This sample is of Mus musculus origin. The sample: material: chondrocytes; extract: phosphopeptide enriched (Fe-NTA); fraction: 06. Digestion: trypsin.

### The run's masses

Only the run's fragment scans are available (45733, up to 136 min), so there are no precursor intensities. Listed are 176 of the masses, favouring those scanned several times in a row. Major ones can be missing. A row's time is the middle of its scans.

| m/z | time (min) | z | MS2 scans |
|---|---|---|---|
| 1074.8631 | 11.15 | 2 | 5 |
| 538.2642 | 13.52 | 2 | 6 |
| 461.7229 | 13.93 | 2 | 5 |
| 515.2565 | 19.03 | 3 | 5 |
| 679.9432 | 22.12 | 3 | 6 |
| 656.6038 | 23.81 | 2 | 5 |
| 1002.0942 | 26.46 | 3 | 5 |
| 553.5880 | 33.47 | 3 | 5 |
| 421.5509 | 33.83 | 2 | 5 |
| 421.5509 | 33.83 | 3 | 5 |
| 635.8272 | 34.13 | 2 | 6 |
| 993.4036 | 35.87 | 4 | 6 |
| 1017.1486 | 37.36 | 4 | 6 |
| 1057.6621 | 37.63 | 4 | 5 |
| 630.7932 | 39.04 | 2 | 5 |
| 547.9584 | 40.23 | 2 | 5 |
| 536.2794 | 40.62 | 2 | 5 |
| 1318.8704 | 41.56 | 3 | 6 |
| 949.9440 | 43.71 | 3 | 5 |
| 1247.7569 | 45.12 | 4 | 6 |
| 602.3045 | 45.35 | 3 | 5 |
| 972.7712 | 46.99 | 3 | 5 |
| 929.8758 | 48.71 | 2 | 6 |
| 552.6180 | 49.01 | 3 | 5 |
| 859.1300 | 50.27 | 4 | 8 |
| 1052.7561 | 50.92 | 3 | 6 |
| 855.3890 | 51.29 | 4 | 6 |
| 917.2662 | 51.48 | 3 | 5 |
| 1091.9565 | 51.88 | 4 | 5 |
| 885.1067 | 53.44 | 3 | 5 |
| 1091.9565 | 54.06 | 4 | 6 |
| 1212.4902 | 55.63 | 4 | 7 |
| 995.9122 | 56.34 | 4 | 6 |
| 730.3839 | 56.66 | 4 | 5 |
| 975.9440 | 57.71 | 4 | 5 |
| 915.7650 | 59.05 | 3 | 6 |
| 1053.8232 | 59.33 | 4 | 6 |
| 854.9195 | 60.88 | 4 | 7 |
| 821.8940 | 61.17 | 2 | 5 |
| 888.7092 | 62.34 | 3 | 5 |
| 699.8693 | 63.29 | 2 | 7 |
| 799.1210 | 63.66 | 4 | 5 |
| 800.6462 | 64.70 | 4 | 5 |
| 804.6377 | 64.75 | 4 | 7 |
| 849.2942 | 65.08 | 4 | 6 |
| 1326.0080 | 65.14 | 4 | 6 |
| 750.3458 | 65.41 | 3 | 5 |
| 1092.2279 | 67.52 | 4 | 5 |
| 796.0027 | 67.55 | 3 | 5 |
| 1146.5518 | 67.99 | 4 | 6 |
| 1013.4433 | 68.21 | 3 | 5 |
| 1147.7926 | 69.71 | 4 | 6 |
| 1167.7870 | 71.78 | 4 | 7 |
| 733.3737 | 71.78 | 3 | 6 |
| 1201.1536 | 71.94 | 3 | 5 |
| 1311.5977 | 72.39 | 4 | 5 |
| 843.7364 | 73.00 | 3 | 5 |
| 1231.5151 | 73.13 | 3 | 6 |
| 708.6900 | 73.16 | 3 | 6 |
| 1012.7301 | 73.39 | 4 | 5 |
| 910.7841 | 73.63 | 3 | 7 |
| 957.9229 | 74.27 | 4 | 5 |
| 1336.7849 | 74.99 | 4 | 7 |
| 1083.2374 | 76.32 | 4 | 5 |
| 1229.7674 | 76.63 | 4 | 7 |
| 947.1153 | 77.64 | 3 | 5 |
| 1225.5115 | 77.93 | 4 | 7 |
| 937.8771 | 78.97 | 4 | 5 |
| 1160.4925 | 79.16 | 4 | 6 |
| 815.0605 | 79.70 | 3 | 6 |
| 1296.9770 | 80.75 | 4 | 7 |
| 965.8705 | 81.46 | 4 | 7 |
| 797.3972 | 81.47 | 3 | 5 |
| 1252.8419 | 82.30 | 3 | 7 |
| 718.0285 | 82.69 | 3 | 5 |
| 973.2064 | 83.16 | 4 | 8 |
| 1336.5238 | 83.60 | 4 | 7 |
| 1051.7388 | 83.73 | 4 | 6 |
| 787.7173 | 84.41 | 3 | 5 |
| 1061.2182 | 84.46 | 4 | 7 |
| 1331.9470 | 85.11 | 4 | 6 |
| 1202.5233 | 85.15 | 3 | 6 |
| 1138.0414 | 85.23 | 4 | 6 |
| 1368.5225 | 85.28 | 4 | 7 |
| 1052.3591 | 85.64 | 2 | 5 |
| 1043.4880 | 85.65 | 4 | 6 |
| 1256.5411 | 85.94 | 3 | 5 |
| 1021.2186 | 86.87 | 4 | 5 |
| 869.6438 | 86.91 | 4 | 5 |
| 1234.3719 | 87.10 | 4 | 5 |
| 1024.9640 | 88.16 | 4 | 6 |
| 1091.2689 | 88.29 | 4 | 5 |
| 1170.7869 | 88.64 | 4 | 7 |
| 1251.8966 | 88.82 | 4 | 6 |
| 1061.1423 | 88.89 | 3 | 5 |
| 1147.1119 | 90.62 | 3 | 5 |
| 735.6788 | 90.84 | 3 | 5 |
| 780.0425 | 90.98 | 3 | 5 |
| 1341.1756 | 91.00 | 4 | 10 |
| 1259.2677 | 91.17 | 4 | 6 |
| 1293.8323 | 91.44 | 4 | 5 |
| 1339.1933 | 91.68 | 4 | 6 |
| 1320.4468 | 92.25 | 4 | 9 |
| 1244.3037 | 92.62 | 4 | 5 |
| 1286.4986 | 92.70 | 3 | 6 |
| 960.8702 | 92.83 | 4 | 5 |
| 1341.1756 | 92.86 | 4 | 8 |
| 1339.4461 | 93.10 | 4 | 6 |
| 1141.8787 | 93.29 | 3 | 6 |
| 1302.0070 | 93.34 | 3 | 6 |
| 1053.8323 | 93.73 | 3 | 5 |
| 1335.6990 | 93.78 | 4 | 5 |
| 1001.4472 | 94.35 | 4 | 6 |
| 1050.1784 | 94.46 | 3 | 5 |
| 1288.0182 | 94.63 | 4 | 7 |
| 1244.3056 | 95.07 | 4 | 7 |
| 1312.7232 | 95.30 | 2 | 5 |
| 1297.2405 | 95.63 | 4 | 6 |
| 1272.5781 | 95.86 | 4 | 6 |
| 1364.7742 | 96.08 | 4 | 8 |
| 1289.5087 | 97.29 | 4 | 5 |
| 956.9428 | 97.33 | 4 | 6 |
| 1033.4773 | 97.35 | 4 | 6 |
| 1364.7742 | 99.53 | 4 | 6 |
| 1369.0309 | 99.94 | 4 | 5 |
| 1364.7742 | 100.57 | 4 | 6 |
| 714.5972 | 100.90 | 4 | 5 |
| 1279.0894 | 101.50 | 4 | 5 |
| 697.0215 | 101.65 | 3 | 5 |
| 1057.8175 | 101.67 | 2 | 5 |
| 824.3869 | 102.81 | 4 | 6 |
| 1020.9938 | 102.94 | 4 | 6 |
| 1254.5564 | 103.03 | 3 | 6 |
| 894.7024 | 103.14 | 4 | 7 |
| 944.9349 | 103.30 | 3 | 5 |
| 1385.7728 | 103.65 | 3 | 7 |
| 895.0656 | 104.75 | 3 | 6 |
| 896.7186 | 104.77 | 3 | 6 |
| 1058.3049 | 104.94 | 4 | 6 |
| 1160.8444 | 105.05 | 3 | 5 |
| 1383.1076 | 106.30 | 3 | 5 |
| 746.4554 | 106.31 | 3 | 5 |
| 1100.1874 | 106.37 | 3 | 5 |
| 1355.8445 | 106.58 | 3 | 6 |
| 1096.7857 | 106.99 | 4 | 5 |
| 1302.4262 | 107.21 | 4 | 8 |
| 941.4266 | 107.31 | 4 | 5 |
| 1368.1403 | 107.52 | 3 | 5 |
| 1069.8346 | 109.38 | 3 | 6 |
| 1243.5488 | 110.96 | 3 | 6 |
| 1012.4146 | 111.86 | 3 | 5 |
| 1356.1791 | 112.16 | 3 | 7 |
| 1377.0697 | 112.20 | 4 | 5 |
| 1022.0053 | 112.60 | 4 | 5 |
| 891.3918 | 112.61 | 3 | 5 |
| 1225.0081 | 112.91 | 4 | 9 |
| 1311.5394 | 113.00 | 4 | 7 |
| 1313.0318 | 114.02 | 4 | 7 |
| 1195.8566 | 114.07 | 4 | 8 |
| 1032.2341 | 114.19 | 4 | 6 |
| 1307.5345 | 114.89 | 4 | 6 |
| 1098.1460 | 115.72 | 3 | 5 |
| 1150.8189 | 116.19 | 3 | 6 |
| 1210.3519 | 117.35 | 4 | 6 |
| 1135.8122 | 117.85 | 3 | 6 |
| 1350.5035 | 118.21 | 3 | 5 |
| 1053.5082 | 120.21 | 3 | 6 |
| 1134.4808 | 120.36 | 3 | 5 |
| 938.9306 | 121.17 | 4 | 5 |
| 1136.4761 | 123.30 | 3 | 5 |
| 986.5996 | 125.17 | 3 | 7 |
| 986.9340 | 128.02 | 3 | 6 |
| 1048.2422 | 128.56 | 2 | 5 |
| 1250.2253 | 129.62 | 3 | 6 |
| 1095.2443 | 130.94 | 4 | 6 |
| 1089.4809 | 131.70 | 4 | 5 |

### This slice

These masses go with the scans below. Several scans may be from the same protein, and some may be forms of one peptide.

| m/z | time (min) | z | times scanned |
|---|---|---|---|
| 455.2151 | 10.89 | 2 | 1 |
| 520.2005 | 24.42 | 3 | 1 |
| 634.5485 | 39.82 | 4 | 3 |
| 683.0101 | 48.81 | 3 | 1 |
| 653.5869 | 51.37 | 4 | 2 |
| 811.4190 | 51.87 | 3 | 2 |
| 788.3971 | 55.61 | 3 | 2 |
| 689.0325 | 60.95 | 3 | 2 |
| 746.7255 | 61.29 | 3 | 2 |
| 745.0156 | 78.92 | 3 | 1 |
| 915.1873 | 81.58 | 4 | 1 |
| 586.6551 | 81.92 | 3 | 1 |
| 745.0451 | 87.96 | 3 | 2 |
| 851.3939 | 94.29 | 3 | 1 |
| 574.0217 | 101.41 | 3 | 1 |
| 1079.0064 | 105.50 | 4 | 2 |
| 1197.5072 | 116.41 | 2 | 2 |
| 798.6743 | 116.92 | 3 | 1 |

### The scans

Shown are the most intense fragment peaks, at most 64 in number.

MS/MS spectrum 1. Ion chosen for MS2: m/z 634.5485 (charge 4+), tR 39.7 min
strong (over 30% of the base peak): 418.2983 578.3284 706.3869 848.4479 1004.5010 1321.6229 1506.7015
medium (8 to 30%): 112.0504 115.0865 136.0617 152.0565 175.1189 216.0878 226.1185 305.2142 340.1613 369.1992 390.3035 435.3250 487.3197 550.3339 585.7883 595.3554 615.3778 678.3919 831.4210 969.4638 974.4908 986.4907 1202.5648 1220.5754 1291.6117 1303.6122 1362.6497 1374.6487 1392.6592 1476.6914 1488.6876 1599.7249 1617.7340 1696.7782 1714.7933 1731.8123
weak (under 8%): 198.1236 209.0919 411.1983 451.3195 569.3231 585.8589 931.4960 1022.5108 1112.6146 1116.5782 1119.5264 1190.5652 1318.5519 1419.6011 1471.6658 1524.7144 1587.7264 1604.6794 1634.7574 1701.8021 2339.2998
Annotated peaks: {"175.1189": "y1", "198.1236": "internal QP-CO", "226.1185": "internal QP", "305.2142": "whole tag", "340.1613": "internal PQN", "369.1992": "y3", "390.3035": "a1", "411.1983": "internal PQNA", "418.2983": "b1", "550.3339": "a2", "578.3284": "b2", "678.3919": "a3", "706.3869": "b3", "831.4210": "y7-NH3", "848.4479": "y7", "931.4960": "b5", "1004.5010": "y9-H3PO4", "1116.5782": "b7", "1119.5264": "y10-H3PO4", "1220.5754": "y11-H3PO4", "1318.5519": "y11", "1321.6229": "y12-H3PO4", "1392.6592": "y13-H3PO4", "1419.6011": "y12", "1506.7015": "y14-H3PO4", "1604.6794": "y14", "1634.7574": "y15-H3PO4", "1731.8123": "y16-H3PO4"}
Match: (tmtpro)-LC(cam)QPQNATTDSS(ph)PPREHGR
Estimated confidence: 0.75
Other candidates: (tmtpro)-LC(cam)QPQNATTDS(ph)SPPREHGR, 0.20

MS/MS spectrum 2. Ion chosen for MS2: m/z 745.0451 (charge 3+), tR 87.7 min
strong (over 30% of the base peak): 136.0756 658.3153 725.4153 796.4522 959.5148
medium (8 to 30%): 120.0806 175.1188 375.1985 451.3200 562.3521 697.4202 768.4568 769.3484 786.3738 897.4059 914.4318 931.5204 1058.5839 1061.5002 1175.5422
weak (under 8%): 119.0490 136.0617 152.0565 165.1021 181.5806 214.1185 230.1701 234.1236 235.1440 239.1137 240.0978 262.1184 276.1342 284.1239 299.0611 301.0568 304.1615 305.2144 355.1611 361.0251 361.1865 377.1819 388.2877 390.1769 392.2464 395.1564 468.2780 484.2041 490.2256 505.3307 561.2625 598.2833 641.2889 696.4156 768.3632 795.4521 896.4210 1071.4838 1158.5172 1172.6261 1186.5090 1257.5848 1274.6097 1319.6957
Annotated peaks: {"120.0806": "Imm-F", "136.0756": "Imm-Y", "175.1188": "y1", "214.1185": "internal VN", "234.1236": "internal NF-CO", "262.1184": "internal NF", "276.1342": "internal FQ", "284.1239": "internal PAD", "304.1615": "y2", "305.2144": "whole tag", "355.1611": "internal PADA", "361.1865": "internal VNF", "375.1985": "y3", "377.1819": "internal YVN", "390.1769": "internal NFQ", "392.2464": "b1", "484.2041": "internal PADAE", "490.2256": "y4", "505.3307": "b2", "561.2625": "y5", "562.3521": "b3", "641.2889": "y6-NH3", "658.3153": "y6", "697.4202": "a4", "725.4153": "b4", "768.3632": "y7-H2O", "768.4568": "a5", "769.3484": "y7-NH3", "786.3738": "y7", "796.4522": "b5", "896.4210": "y8-H2O", "897.4059": "y8-NH3", "914.4318": "y8", "931.5204": "a6", "959.5148": "b6", "1058.5839": "b7", "1061.5002": "y9", "1158.5172": "y10-NH3", "1172.6261": "b8", "1175.5422": "y10", "1257.5848": "y11-NH3", "1274.6097": "y11", "1319.6957": "b9"}
Match: (tmtpro)-SLGYAYVNFQQPADAER
Estimated confidence: 0.99

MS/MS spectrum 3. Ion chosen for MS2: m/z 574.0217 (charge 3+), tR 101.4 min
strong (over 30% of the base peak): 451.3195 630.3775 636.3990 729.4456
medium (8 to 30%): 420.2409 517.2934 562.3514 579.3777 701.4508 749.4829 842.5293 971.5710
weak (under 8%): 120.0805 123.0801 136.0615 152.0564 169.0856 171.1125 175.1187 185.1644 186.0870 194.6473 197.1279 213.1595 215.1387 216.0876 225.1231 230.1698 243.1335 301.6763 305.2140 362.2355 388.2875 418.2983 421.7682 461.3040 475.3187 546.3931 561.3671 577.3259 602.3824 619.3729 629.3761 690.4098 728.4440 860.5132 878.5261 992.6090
Annotated peaks: {"171.1125": "internal LG", "185.1644": "internal LV-CO", "186.0870": "internal GQ", "213.1595": "internal LV", "215.1387": "internal IE-CO", "225.1231": "internal IE-H2O", "243.1335": "internal IE", "305.2140": "whole tag", "420.2409": "b1", "451.3195": "y1", "517.2934": "b2", "561.3671": "y2-H2O", "562.3514": "y2-NH3", "579.3777": "y2", "602.3824": "y8^2", "619.3729": "y3-NH3", "630.3775": "b3", "636.3990": "y3", "701.4508": "a4", "729.4456": "b4", "749.4829": "y4", "842.5293": "b5", "860.5132": "y5-H2O", "878.5261": "y5", "971.5710": "b6"}
Match: (tmtpro)-DPLVIELGQK(tmtpro)
Estimated confidence: 0.99

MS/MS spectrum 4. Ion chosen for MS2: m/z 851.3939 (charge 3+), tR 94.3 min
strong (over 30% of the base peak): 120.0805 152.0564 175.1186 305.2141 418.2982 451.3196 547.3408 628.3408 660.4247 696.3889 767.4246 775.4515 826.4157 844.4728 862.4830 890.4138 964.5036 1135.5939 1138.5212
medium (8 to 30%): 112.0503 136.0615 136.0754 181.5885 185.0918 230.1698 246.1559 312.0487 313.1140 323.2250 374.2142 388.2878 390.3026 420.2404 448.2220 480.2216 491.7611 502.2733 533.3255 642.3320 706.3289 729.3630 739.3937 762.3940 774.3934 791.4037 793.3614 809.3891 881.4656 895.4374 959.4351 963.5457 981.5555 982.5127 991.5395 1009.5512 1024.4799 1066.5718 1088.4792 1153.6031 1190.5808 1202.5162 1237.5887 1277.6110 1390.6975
Annotated peaks: {"120.0805": "Imm-F", "175.1186": "y1", "185.0918": "internal PS", "246.1559": "y2", "305.2141": "whole tag", "374.2142": "y3", "390.3026": "a1", "418.2982": "b1", "480.2216": "y9-H3PO4^2", "502.2733": "y4", "547.3408": "b2", "642.3320": "y6-CH4SO", "660.4247": "b3", "706.3289": "y6", "729.3630": "y7-CH4SO", "775.4515": "b4", "793.3614": "y7", "826.4157": "y8-CH4SO", "844.4728": "b5-H2O", "862.4830": "b5", "890.4138": "y8", "959.4351": "y9-H3PO4", "981.5555": "a6", "991.5395": "b6-H2O", "1009.5512": "b6", "1066.5718": "b7", "1088.4792": "y10-H3PO4", "1135.5939": "b8-H2O", "1153.6031": "b8", "1202.5162": "y11-H3PO4"}
Match: (tmtpro)-LELDSFGSVNES(ph)PSGM(ox)QQAR
Estimated confidence: 0.99

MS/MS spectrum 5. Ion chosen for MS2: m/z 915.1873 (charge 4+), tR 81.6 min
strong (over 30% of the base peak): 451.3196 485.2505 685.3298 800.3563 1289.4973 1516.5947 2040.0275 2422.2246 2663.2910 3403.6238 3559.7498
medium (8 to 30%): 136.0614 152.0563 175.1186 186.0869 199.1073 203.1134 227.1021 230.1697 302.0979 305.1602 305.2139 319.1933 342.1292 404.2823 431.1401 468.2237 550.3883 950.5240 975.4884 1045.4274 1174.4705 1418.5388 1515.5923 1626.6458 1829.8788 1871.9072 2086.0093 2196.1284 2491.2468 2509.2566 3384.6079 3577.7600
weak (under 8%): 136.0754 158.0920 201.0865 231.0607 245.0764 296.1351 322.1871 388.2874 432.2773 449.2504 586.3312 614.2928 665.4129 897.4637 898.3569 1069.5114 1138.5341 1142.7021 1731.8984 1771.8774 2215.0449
Annotated peaks: {"136.0754": "Imm-Y", "158.0920": "y1-NH3", "175.1186": "y1", "305.2139": "whole tag", "586.3312": "y6", "897.4637": "b6", "975.4884": "y9", "1069.5114": "b8", "1138.5341": "b9-H3PO4", "2040.0275": "y20", "2196.1284": "y21", "2422.2246": "y23", "2491.2468": "y24-H3PO4", "2663.2910": "y26-H3PO4"}
Match: (tmtpro)-GGYLSDGDS(ph)PERPGGPPSPTAFRPYEVGPSAR
Estimated confidence: 0.90

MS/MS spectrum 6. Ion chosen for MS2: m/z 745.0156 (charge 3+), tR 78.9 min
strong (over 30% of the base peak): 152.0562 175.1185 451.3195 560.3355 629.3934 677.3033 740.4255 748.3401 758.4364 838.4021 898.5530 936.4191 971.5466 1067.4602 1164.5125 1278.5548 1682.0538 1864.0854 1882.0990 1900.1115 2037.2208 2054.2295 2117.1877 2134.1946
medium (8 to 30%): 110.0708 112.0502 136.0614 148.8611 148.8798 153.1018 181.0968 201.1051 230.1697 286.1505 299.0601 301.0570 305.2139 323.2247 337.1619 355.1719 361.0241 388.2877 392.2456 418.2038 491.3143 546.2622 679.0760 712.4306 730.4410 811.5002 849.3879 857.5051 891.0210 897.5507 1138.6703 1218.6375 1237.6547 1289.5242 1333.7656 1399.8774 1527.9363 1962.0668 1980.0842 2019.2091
Annotated peaks: {"175.1185": "y1", "286.1505": "y2-H2O", "305.2139": "whole tag", "392.2456": "b1", "418.2038": "y3", "491.3143": "b2", "546.2622": "y4", "560.3355": "b3-H3PO4", "677.3033": "y5", "748.3401": "y6", "758.4364": "b5-H3PO4", "838.4021": "b5-H2O", "849.3879": "y7", "857.5051": "b6-H3PO4", "936.4191": "y8", "971.5466": "b7-H3PO4", "1067.4602": "y9", "1164.5125": "y10", "1278.5548": "y11"}
Match: (tmtpro)-SVS(ph)PTVNPMSTAMQNER
Estimated confidence: 0.99

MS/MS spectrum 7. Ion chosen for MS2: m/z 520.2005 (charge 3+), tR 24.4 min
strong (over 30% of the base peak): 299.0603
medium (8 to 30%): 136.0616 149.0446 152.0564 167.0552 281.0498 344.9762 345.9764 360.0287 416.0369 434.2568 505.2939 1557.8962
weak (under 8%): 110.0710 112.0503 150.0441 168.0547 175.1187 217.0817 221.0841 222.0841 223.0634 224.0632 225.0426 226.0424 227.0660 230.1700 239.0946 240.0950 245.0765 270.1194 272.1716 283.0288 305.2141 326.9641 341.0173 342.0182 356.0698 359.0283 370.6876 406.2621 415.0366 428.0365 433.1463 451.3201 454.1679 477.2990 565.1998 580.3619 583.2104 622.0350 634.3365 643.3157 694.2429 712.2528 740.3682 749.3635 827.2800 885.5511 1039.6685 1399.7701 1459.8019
Annotated peaks: {"110.0710": "Imm-H", "270.1194": "y2", "305.2141": "whole tag", "406.2621": "a1", "434.2568": "b1", "454.1679": "y4-H3PO4", "477.2990": "a2", "505.2939": "b2", "583.2104": "y5-H3PO4", "634.3365": "b3", "712.2528": "y6-H3PO4", "749.3635": "b4", "827.2800": "y7-H3PO4"}
Match: (tmtpro)-EAEDEES(ph)DHN
Estimated confidence: 0.90

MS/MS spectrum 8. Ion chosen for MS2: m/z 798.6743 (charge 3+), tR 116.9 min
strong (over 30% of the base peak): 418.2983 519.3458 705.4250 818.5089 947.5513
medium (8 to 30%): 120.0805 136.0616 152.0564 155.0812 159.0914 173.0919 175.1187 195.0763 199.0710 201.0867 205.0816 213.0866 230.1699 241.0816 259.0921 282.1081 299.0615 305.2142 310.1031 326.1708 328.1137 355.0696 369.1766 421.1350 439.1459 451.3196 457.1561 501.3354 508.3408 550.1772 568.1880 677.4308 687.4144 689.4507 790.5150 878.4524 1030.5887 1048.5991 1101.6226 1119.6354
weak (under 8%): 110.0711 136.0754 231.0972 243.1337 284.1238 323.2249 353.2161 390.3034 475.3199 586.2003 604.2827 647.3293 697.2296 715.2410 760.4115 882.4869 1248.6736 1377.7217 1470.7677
Annotated peaks: {"155.0812": "internal TA-H2O", "159.0914": "Imm-W", "173.0919": "internal TA", "201.0867": "internal AE", "205.0816": "y2", "213.0866": "internal ET-H2O", "231.0972": "internal ET", "241.0816": "internal EE-H2O", "243.1337": "internal LE", "259.0921": "internal EE", "305.2142": "whole tag", "390.3034": "a1", "418.2983": "b1", "501.3354": "b2-H2O", "519.3458": "b2", "677.4308": "a3", "687.4144": "b3-H2O", "705.4250": "b3", "790.5150": "a4", "818.5089": "b4", "947.5513": "b5", "1030.5887": "b6-H2O", "1048.5991": "b6", "1101.6226": "b7-H2O", "1119.6354": "b7", "1248.6736": "b8", "1377.7217": "b9"}
Match: (tmtpro)-LTWLETAEEEES(ph)EEEAD
Estimated confidence: 0.99

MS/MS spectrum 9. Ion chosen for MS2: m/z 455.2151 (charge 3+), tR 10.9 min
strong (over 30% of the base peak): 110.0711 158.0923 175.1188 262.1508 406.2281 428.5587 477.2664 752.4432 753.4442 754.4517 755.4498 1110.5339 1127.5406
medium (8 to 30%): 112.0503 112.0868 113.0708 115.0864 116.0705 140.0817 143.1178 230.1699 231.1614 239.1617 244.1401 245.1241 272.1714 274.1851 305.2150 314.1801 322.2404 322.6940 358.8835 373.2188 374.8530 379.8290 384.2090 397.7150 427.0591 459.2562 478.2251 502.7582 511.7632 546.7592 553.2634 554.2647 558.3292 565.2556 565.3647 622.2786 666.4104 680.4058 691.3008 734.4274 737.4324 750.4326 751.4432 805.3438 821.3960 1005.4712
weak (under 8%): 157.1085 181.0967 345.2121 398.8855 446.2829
Annotated peaks: {"112.0868": "Imm-R-NH3", "157.1085": "y1-H2O", "158.0923": "y1-NH3", "175.1188": "y1", "231.1614": "b1^2", "244.1401": "y2-H2O", "245.1241": "y2-NH3", "262.1508": "y2", "305.2150": "whole tag", "322.6940": "b3-H3PO4^2", "478.2251": "y4", "502.7582": "b7-H3PO4^2", "558.3292": "b2-NH3", "565.2556": "y5", "622.2786": "y6", "691.3008": "y7-H3PO4", "805.3438": "y8-H3PO4"}
Match: (tmtpro)-RNS(ph)GSSESR
Estimated confidence: 0.99

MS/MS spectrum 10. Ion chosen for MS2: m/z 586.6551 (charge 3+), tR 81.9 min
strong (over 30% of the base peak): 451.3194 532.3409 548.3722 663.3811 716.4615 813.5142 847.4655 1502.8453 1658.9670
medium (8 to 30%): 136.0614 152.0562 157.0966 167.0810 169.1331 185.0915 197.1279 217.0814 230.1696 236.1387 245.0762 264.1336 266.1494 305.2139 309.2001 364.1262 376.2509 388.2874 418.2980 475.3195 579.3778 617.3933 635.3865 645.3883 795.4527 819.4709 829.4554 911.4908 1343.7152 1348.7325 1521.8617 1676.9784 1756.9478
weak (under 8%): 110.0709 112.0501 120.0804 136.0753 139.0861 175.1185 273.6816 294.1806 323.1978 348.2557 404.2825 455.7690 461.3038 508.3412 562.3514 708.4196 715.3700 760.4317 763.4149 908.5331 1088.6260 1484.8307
Annotated peaks: {"157.0966": "internal VG", "167.0810": "internal PS-H2O", "169.1331": "internal PV-CO", "185.0915": "internal PS", "197.1279": "internal PV", "305.2139": "whole tag", "309.2001": "y3-H3PO4^2", "348.2557": "a1", "364.1262": "internal PVS(ph)", "376.2509": "b1", "451.3194": "y1", "475.3195": "b2", "532.3409": "b3", "548.3722": "y2", "617.3933": "y3-H3PO4", "635.3865": "a4", "663.3811": "b4", "715.3700": "y3", "716.4615": "y4-H3PO4", "760.4317": "b5", "813.5142": "y5-H3PO4", "819.4709": "a6", "829.4554": "b6-H2O", "847.4655": "b6", "911.4908": "y5"}
Match: (tmtpro)-AVGMPSPVS(ph)PK(tmtpro)
Estimated confidence: 0.99

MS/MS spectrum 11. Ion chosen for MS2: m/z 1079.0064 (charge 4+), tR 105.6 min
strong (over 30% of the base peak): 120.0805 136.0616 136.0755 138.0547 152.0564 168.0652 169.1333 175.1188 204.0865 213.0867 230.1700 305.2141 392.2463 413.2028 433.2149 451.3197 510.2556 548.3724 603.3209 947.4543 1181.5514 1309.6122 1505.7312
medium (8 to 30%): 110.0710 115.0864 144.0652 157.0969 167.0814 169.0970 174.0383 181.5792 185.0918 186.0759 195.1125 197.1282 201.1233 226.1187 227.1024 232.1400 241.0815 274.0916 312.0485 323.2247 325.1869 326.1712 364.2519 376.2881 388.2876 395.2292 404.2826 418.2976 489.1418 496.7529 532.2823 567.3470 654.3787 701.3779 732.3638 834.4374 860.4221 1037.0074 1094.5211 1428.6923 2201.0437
Annotated peaks: {"110.0710": "Imm-H", "120.0805": "Imm-F", "136.0755": "Imm-Y", "175.1188": "y1", "232.1400": "y2", "305.2141": "whole tag", "325.1869": "internal PVQ", "326.1712": "internal LDP", "364.2519": "a1", "392.2463": "b1", "395.2292": "internal PPSL", "413.2028": "internal PSLD", "433.2149": "y4", "510.2556": "internal PPSLD", "532.2823": "y5", "603.3209": "y6", "701.3779": "b4", "732.3638": "y7", "860.4221": "y8", "947.4543": "y9", "1094.5211": "y10", "1181.5514": "y11", "1309.6122": "y12", "1505.7312": "y14"}
Match: (tmtpro)-SPPN(deam)AGY(ph)LVM(ox)VSHGASAEEPPSLDPVQSFSQEAVNSGR
Estimated confidence: 0.90

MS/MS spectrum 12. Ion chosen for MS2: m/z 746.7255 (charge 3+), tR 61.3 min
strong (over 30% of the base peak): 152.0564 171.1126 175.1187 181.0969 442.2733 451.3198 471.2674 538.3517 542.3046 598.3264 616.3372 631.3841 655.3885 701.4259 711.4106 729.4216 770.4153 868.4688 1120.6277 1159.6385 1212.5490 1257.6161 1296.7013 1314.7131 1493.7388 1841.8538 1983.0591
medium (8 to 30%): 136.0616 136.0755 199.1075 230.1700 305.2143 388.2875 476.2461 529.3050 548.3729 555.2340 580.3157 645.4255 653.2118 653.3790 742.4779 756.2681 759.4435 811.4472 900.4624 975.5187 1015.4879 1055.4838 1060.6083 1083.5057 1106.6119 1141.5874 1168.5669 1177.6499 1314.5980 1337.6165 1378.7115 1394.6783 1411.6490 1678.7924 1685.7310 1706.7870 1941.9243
Annotated peaks: {"305.2143": "whole tag", "451.3198": "y1", "538.3517": "y2", "631.3841": "b3-H3PO4", "653.3790": "y3", "759.4435": "b4-H3PO4", "811.4472": "y5", "868.4688": "y6", "975.5187": "b6-H3PO4", "1055.4838": "b6-H2O", "1159.6385": "b8-H3PO4", "1168.5669": "b7-H2O", "1257.6161": "b8"}
Match: (tmtpro)-RS(ph)TQESLAIGGTDSK(tmtpro)
Estimated confidence: 0.45
Other candidates: (tmtpro)-RST(ph)QESLAIGGTDSK(tmtpro), 0.30; (tmtpro)-RSTQES(ph)LAIGGTDSK(tmtpro), 0.25

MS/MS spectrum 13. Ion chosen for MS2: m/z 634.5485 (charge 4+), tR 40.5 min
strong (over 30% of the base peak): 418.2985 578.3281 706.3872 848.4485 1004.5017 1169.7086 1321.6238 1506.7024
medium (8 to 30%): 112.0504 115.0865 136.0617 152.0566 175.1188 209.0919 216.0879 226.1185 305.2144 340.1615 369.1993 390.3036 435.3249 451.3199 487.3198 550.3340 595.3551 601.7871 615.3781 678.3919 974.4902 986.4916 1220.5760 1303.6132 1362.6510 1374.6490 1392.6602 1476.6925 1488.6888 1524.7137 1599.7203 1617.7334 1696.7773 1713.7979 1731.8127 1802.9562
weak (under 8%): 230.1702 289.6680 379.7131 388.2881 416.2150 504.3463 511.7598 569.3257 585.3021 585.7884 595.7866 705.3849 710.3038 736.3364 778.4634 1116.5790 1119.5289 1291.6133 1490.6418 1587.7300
Annotated peaks: {"175.1188": "y1", "226.1185": "internal QP", "305.2144": "whole tag", "340.1615": "internal PQN", "369.1993": "y3", "390.3036": "a1", "416.2150": "y7-NH3^2", "418.2985": "b1", "550.3340": "a2", "578.3281": "b2", "678.3919": "a3", "706.3872": "b3", "710.3038": "y12^2", "848.4485": "y7", "1004.5017": "y9-H3PO4", "1116.5790": "b7", "1119.5289": "y10-H3PO4", "1220.5760": "y11-H3PO4", "1321.6238": "y12-H3PO4", "1392.6602": "y13-H3PO4", "1490.6418": "y13", "1506.7024": "y14-H3PO4", "1731.8127": "y16-H3PO4"}
Match: (tmtpro)-LC(cam)QPQNATTDSS(ph)PPREHGR
Estimated confidence: 0.65
Other candidates: (tmtpro)-LC(cam)QPQNATTDS(ph)SPPREHGR, 0.20; (tmtpro)-LC(cam)QPQNATT(ph)DSSPPREHGR, 0.10

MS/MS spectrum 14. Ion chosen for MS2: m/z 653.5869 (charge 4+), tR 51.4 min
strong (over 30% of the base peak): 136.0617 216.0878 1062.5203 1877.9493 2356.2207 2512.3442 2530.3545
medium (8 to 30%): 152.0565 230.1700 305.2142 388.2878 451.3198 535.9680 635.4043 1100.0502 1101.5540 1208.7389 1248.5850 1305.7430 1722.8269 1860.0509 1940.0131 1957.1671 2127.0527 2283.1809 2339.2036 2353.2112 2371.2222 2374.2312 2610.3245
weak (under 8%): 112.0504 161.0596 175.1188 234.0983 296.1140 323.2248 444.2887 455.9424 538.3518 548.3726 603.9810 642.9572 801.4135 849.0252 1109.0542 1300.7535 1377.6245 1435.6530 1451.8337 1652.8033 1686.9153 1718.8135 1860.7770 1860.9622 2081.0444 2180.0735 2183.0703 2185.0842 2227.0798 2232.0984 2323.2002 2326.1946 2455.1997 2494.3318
Annotated peaks: {"305.2142": "whole tag", "451.3198": "y1", "538.3518": "y2", "603.9810": "b10^3", "635.4043": "y3", "1062.5203": "b6", "1248.5850": "b8", "1377.6245": "b9", "1451.8337": "y8-H3PO4"}
Match: (tmtpro)-RPMEEDGEEK(tmtpro)S(ph)PSK(tmtpro)
Estimated confidence: 0.90

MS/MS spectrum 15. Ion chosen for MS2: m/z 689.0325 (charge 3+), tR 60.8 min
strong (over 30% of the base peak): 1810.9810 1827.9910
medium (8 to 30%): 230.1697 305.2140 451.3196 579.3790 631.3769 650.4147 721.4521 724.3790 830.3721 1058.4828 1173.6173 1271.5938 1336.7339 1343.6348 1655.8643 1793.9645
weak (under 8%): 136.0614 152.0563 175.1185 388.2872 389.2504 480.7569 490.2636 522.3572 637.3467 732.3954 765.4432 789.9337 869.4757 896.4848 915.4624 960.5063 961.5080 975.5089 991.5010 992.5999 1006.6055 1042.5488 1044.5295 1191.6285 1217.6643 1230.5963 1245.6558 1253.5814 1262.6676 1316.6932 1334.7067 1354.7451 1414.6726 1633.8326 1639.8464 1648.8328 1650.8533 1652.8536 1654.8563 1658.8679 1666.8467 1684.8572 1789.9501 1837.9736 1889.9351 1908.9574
Annotated peaks: {"175.1185": "y1", "305.2140": "whole tag", "389.2504": "y3", "631.3769": "y5", "789.9337": "b9-H3PO4^2", "975.5089": "y8", "992.5999": "b4-H3PO4", "1044.5295": "y9-H3PO4", "1230.5963": "y11-H3PO4", "1336.7339": "b7-H3PO4"}
Match: (tmtpro)-K(tmtpro)GES(ph)QTDIEITR
Estimated confidence: 0.85

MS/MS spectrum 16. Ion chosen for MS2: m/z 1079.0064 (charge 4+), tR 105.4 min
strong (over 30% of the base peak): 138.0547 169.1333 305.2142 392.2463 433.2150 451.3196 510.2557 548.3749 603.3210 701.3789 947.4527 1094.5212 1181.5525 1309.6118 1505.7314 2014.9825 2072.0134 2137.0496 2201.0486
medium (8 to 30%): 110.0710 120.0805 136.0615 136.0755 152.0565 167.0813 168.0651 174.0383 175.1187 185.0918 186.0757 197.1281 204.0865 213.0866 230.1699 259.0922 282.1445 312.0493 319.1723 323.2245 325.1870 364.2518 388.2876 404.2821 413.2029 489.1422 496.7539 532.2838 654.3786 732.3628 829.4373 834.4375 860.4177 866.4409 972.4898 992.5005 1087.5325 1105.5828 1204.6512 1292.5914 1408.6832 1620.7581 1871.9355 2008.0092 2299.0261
Same precursor as scan 11 and at about the same time. Shared peaks include scan 11's y6, y7, y8, y9, y10, y11, y12 and y14.
Annotated peaks: {"110.0710": "Imm-H", "120.0805": "Imm-F", "136.0755": "Imm-Y", "167.0813": "internal PS-H2O", "169.1333": "internal PV-CO", "175.1187": "y1", "185.0918": "internal PS", "197.1281": "internal PV", "213.0866": "internal PN(deam)", "259.0922": "internal EE", "282.1445": "internal PPS", "305.2142": "whole tag", "319.1723": "y3", "325.1870": "internal PVQ", "364.2518": "a1", "392.2463": "b1", "413.2029": "internal PSLD", "433.2150": "y4", "510.2557": "internal PPSLD", "532.2838": "y5", "603.3210": "y6", "701.3789": "b4", "732.3628": "y7", "829.4373": "b6", "860.4177": "y8", "947.4527": "y9", "1094.5212": "y10", "1181.5525": "y11", "1292.5914": "y12-NH3", "1309.6118": "y12", "1408.6832": "y13", "1505.7314": "y14", "1620.7581": "y15", "2014.9825": "y19", "2299.0261": "b19"}
Match: (tmtpro)-SPPN(deam)AGY(ph)LVM(ox)VSHGASAEEPPSLDPVQSFSQEAVNSGR
Estimated confidence: 0.90

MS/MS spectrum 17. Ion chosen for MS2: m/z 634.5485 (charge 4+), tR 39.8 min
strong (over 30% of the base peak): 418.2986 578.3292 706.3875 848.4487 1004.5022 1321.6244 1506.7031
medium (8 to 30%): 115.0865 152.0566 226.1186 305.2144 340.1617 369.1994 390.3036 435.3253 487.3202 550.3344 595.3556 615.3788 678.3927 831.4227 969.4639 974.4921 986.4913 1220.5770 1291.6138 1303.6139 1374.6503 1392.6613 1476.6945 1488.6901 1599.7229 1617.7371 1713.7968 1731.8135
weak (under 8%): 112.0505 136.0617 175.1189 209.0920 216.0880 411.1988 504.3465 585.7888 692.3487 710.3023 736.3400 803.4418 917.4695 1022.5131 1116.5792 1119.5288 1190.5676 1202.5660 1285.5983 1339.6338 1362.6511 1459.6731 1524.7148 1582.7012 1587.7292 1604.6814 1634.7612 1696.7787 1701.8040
Annotated peaks: {"175.1189": "y1", "226.1186": "internal QP", "305.2144": "whole tag", "340.1617": "internal PQN", "369.1994": "y3", "390.3036": "a1", "411.1988": "internal PQNA", "418.2986": "b1", "550.3344": "a2", "578.3292": "b2", "678.3927": "a3", "706.3875": "b3", "710.3023": "y12^2", "803.4418": "b4", "831.4227": "y7-NH3", "848.4487": "y7", "917.4695": "y8-H3PO4", "1004.5022": "y9-H3PO4", "1116.5792": "b7", "1119.5288": "y10-H3PO4", "1220.5770": "y11-H3PO4", "1321.6244": "y12-H3PO4", "1392.6613": "y13-H3PO4", "1506.7031": "y14-H3PO4", "1604.6814": "y14", "1634.7612": "y15-H3PO4", "1731.8135": "y16-H3PO4"}
Match: (tmtpro)-LC(cam)QPQNATTDSS(ph)PPREHGR
Estimated confidence: 0.90
Other candidates: (tmtpro)-LC(cam)QPQNATTDS(ph)SPPREHGR, 0.05

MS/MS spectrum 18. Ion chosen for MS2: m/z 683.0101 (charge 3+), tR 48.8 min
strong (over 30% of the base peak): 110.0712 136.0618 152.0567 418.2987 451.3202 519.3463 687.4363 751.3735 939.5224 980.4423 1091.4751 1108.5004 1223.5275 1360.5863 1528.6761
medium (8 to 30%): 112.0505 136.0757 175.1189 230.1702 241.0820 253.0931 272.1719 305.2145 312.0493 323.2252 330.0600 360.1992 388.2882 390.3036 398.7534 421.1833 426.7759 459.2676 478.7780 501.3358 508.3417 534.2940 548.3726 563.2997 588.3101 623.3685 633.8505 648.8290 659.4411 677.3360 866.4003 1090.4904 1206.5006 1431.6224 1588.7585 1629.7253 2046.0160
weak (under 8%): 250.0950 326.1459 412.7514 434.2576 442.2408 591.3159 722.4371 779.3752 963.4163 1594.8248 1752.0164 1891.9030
Annotated peaks: {"110.0712": "Imm-H", "136.0757": "Imm-Y", "175.1189": "y1", "253.0931": "internal HD", "305.2145": "whole tag", "360.1992": "y3", "390.3036": "a1", "412.7514": "b5^2", "418.2987": "b1", "421.1833": "internal PAHD", "442.2408": "y4-NH3", "459.2676": "y4", "501.3358": "b2-H2O", "519.3463": "b2", "534.2940": "b7^2", "588.3101": "y5", "591.3159": "b8^2", "648.8290": "b9^2", "659.4411": "a4", "677.3360": "p-NH3^3", "687.4363": "b4", "751.3735": "y6", "866.4003": "y7", "939.5224": "b6", "963.4163": "y8-NH3", "980.4423": "y8", "1090.4904": "y9-H2O", "1091.4751": "y9-NH3", "1108.5004": "y9", "1206.5006": "y10-NH3", "1223.5275": "y10", "1360.5863": "y11", "1431.6224": "y12", "1528.6761": "y13", "1588.7585": "b11", "1629.7253": "y14"}
Match: (tmtpro)-ITPAHDQNDYEVGQR
Estimated confidence: 0.99

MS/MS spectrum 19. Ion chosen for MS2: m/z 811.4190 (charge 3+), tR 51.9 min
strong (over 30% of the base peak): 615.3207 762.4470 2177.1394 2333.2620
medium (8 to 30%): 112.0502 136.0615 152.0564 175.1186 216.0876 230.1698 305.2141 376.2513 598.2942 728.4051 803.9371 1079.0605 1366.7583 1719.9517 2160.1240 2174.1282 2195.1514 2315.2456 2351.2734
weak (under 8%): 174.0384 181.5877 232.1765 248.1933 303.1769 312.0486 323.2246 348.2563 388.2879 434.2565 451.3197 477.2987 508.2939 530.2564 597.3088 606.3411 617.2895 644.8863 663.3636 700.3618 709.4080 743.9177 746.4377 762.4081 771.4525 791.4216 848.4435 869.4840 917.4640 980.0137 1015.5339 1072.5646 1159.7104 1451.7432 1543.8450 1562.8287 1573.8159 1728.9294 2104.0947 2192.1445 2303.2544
Annotated peaks: {"175.1186": "y1", "305.2141": "whole tag", "348.2563": "a1", "376.2513": "b1", "477.2987": "b2", "597.3088": "y6-H2O", "598.2942": "y6-NH3", "606.3411": "b3", "615.3207": "y6", "644.8863": "y9^2", "663.3636": "b4", "709.4080": "y10^2", "728.4051": "y7", "743.9177": "y11-H3PO4^2", "791.4216": "b5", "803.9371": "b10-H3PO4^2", "848.4435": "b6", "917.4640": "b7-H3PO4", "980.0137": "y16-H3PO4^2", "1543.8450": "y12-H3PO4", "1719.9517": "b11-H3PO4", "1728.9294": "y14-H3PO4"}
Match: (tmtpro)-ATEGQGS(ph)EQK(tmtpro)IPGATNR
Estimated confidence: 0.99

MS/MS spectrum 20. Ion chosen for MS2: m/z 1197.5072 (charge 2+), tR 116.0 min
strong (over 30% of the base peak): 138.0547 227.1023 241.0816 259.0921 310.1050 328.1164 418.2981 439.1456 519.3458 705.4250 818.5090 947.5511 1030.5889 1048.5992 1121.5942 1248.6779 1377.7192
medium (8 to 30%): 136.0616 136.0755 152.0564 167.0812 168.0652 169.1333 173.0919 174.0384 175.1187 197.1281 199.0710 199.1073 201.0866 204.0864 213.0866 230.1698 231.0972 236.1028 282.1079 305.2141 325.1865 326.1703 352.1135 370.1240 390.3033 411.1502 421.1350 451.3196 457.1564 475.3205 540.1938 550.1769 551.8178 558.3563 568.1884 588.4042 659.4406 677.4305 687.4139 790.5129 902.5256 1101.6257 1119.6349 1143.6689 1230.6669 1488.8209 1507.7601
The same neutral mass as scan 8, in a different charge state. Shared peaks include that scan's b2, b3, b4, b5, b6, b7, b8 and b9.
Annotated peaks: {"173.0919": "internal TA", "201.0866": "internal AE", "213.0866": "internal ET-H2O", "231.0972": "internal ET", "241.0816": "internal EE-H2O", "259.0921": "internal EE", "305.2141": "whole tag", "390.3033": "a1", "418.2981": "b1", "519.3458": "b2", "677.4305": "a3", "687.4139": "b3-H2O", "705.4250": "b3", "790.5129": "a4", "818.5090": "b4", "947.5511": "b5", "1030.5889": "b6-H2O", "1048.5992": "b6", "1101.6257": "b7-H2O", "1119.6349": "b7", "1230.6669": "b8-H2O", "1248.6779": "b8", "1377.7192": "b9"}
Match: (tmtpro)-LTWLETAEEEES(ph)EEEAD
Estimated confidence: 0.99

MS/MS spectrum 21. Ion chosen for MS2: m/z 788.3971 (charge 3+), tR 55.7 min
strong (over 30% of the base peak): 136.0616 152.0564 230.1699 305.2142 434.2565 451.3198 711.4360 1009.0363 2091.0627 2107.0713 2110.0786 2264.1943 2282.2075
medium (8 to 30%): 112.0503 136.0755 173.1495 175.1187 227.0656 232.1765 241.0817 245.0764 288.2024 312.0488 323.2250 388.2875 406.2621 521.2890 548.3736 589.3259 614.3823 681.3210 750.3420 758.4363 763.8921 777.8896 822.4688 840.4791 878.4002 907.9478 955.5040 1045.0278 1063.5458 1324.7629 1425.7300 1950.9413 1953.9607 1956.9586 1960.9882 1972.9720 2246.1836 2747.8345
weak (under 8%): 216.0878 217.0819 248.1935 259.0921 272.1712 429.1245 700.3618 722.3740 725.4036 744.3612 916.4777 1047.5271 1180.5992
Annotated peaks: {"136.0755": "Imm-Y", "305.2142": "whole tag", "406.2621": "a1", "434.2565": "b1", "451.3198": "y1", "521.2890": "b2", "614.3823": "y2", "681.3210": "b3", "711.4360": "y3", "750.3420": "b4-H3PO4", "758.4363": "y7^2", "777.8896": "b8-H3PO4^2", "822.4688": "y4-H2O", "840.4791": "y4", "878.4002": "b5-H3PO4", "907.9478": "b10-H3PO4^2", "916.4777": "y10-H3PO4^2", "955.5040": "y5", "1425.7300": "b7-H3PO4"}
Match: (tmtpro)-ESC(cam)S(ph)QK(tmtpro)DEPYK(tmtpro)
Estimated confidence: 0.99

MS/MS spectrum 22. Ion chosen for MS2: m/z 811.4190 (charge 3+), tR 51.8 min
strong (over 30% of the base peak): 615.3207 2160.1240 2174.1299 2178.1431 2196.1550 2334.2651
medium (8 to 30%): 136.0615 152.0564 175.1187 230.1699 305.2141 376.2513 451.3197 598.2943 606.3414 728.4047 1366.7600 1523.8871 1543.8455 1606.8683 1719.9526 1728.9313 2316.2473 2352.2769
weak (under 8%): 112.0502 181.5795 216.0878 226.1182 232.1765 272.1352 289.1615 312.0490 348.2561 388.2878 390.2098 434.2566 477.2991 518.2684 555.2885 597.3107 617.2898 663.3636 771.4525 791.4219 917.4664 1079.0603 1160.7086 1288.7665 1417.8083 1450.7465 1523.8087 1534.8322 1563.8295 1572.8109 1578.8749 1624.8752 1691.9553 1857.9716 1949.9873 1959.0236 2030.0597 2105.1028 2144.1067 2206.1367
Same precursor as scan 19 and at about the same time. The peaks in common include scan 19's b1, b2, b3, b4, b5, y1, y6 and y7.
Annotated peaks: {"175.1187": "y1", "226.1182": "internal PGA", "272.1352": "y2-NH3", "289.1615": "y2", "305.2141": "whole tag", "348.2561": "a1", "376.2513": "b1", "390.2098": "y3", "477.2991": "b2", "518.2684": "y5", "597.3107": "y6-H2O", "598.2943": "y6-NH3", "606.3414": "b3", "615.3207": "y6", "663.3636": "b4", "728.4047": "y7", "791.4219": "b5", "917.4664": "b7-H3PO4", "1160.7086": "y8", "1288.7665": "y9", "1417.8083": "y10", "1543.8455": "y12-H3PO4", "1606.8683": "b10-H3PO4", "1719.9526": "b11-H3PO4", "1728.9313": "y14-H3PO4", "1857.9716": "y15-H3PO4", "1959.0236": "y16-H3PO4", "2144.1067": "b15"}
Match: (tmtpro)-ATEGQGS(ph)EQK(tmtpro)IPGATNR
Estimated confidence: 0.99

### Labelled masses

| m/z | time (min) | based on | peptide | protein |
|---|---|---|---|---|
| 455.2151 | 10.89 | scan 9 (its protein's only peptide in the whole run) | (tmtpro)-RNS(ph)GSSESR | Rbl2 (rests on one peptide) |
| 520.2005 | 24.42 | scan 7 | (tmtpro)-EAEDEES(ph)DHN | Eif4g1 |
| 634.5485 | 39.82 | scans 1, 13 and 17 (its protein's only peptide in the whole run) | (tmtpro)-LC(cam)QPQNATTDSS(ph)PPREHGR (site uncertain) | Ell (rests on one peptide) |
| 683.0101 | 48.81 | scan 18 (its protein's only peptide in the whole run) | (tmtpro)-ITPAHDQNDYEVGQR | Vars1 (rests on one peptide) |
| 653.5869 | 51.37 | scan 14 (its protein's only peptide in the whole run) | (tmtpro)-RPMEEDGEEK(tmtpro)S(ph)PSK(tmtpro) | Ilf3 (rests on one peptide) |
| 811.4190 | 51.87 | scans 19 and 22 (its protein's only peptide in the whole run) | (tmtpro)-ATEGQGS(ph)EQK(tmtpro)IPGATNR | SERPINC1 of Bos taurus, a contaminant (rests on one peptide) |
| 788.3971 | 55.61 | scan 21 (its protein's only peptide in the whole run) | (tmtpro)-ESC(cam)S(ph)QK(tmtpro)DEPYK(tmtpro) | Slc5a3 (rests on one peptide) |
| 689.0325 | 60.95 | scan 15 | (tmtpro)-K(tmtpro)GES(ph)QTDIEITR | Cct3 |
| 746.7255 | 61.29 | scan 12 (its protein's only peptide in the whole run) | (tmtpro)-RS(ph)TQESLAIGGTDSK(tmtpro) (site uncertain) | Lrrc41 (rests on one peptide) |
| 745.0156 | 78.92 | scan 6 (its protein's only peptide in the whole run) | (tmtpro)-SVS(ph)PTVNPMSTAMQNER | Bmpr2 (rests on one peptide) |
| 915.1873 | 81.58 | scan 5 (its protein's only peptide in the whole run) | (tmtpro)-GGYLSDGDS(ph)PERPGGPPSPTAFRPYEVGPSAR | Syde1 (rests on one peptide) |
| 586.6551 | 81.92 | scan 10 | (tmtpro)-AVGMPSPVS(ph)PK(tmtpro) | Aff4 |
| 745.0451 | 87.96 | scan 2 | (tmtpro)-SLGYAYVNFQQPADAER | Pabpc1 |
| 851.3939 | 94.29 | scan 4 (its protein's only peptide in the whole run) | (tmtpro)-LELDSFGSVNES(ph)PSGM(ox)QQAR | Rif1 (rests on one peptide) |
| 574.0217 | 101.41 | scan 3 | (tmtpro)-DPLVIELGQK(tmtpro) | Fkbp11 |
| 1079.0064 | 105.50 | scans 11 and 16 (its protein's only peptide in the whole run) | (tmtpro)-SPPN(deam)AGY(ph)LVM(ox)VSHGASAEEPPSLDPVQSFSQEAVNSGR | Cspg4 (rests on one peptide) |
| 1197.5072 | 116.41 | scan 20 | (tmtpro)-LTWLETAEEEES(ph)EEEAD | Eif4g2 |
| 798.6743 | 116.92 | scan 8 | (tmtpro)-LTWLETAEEEES(ph)EEEAD | Eif4g2 |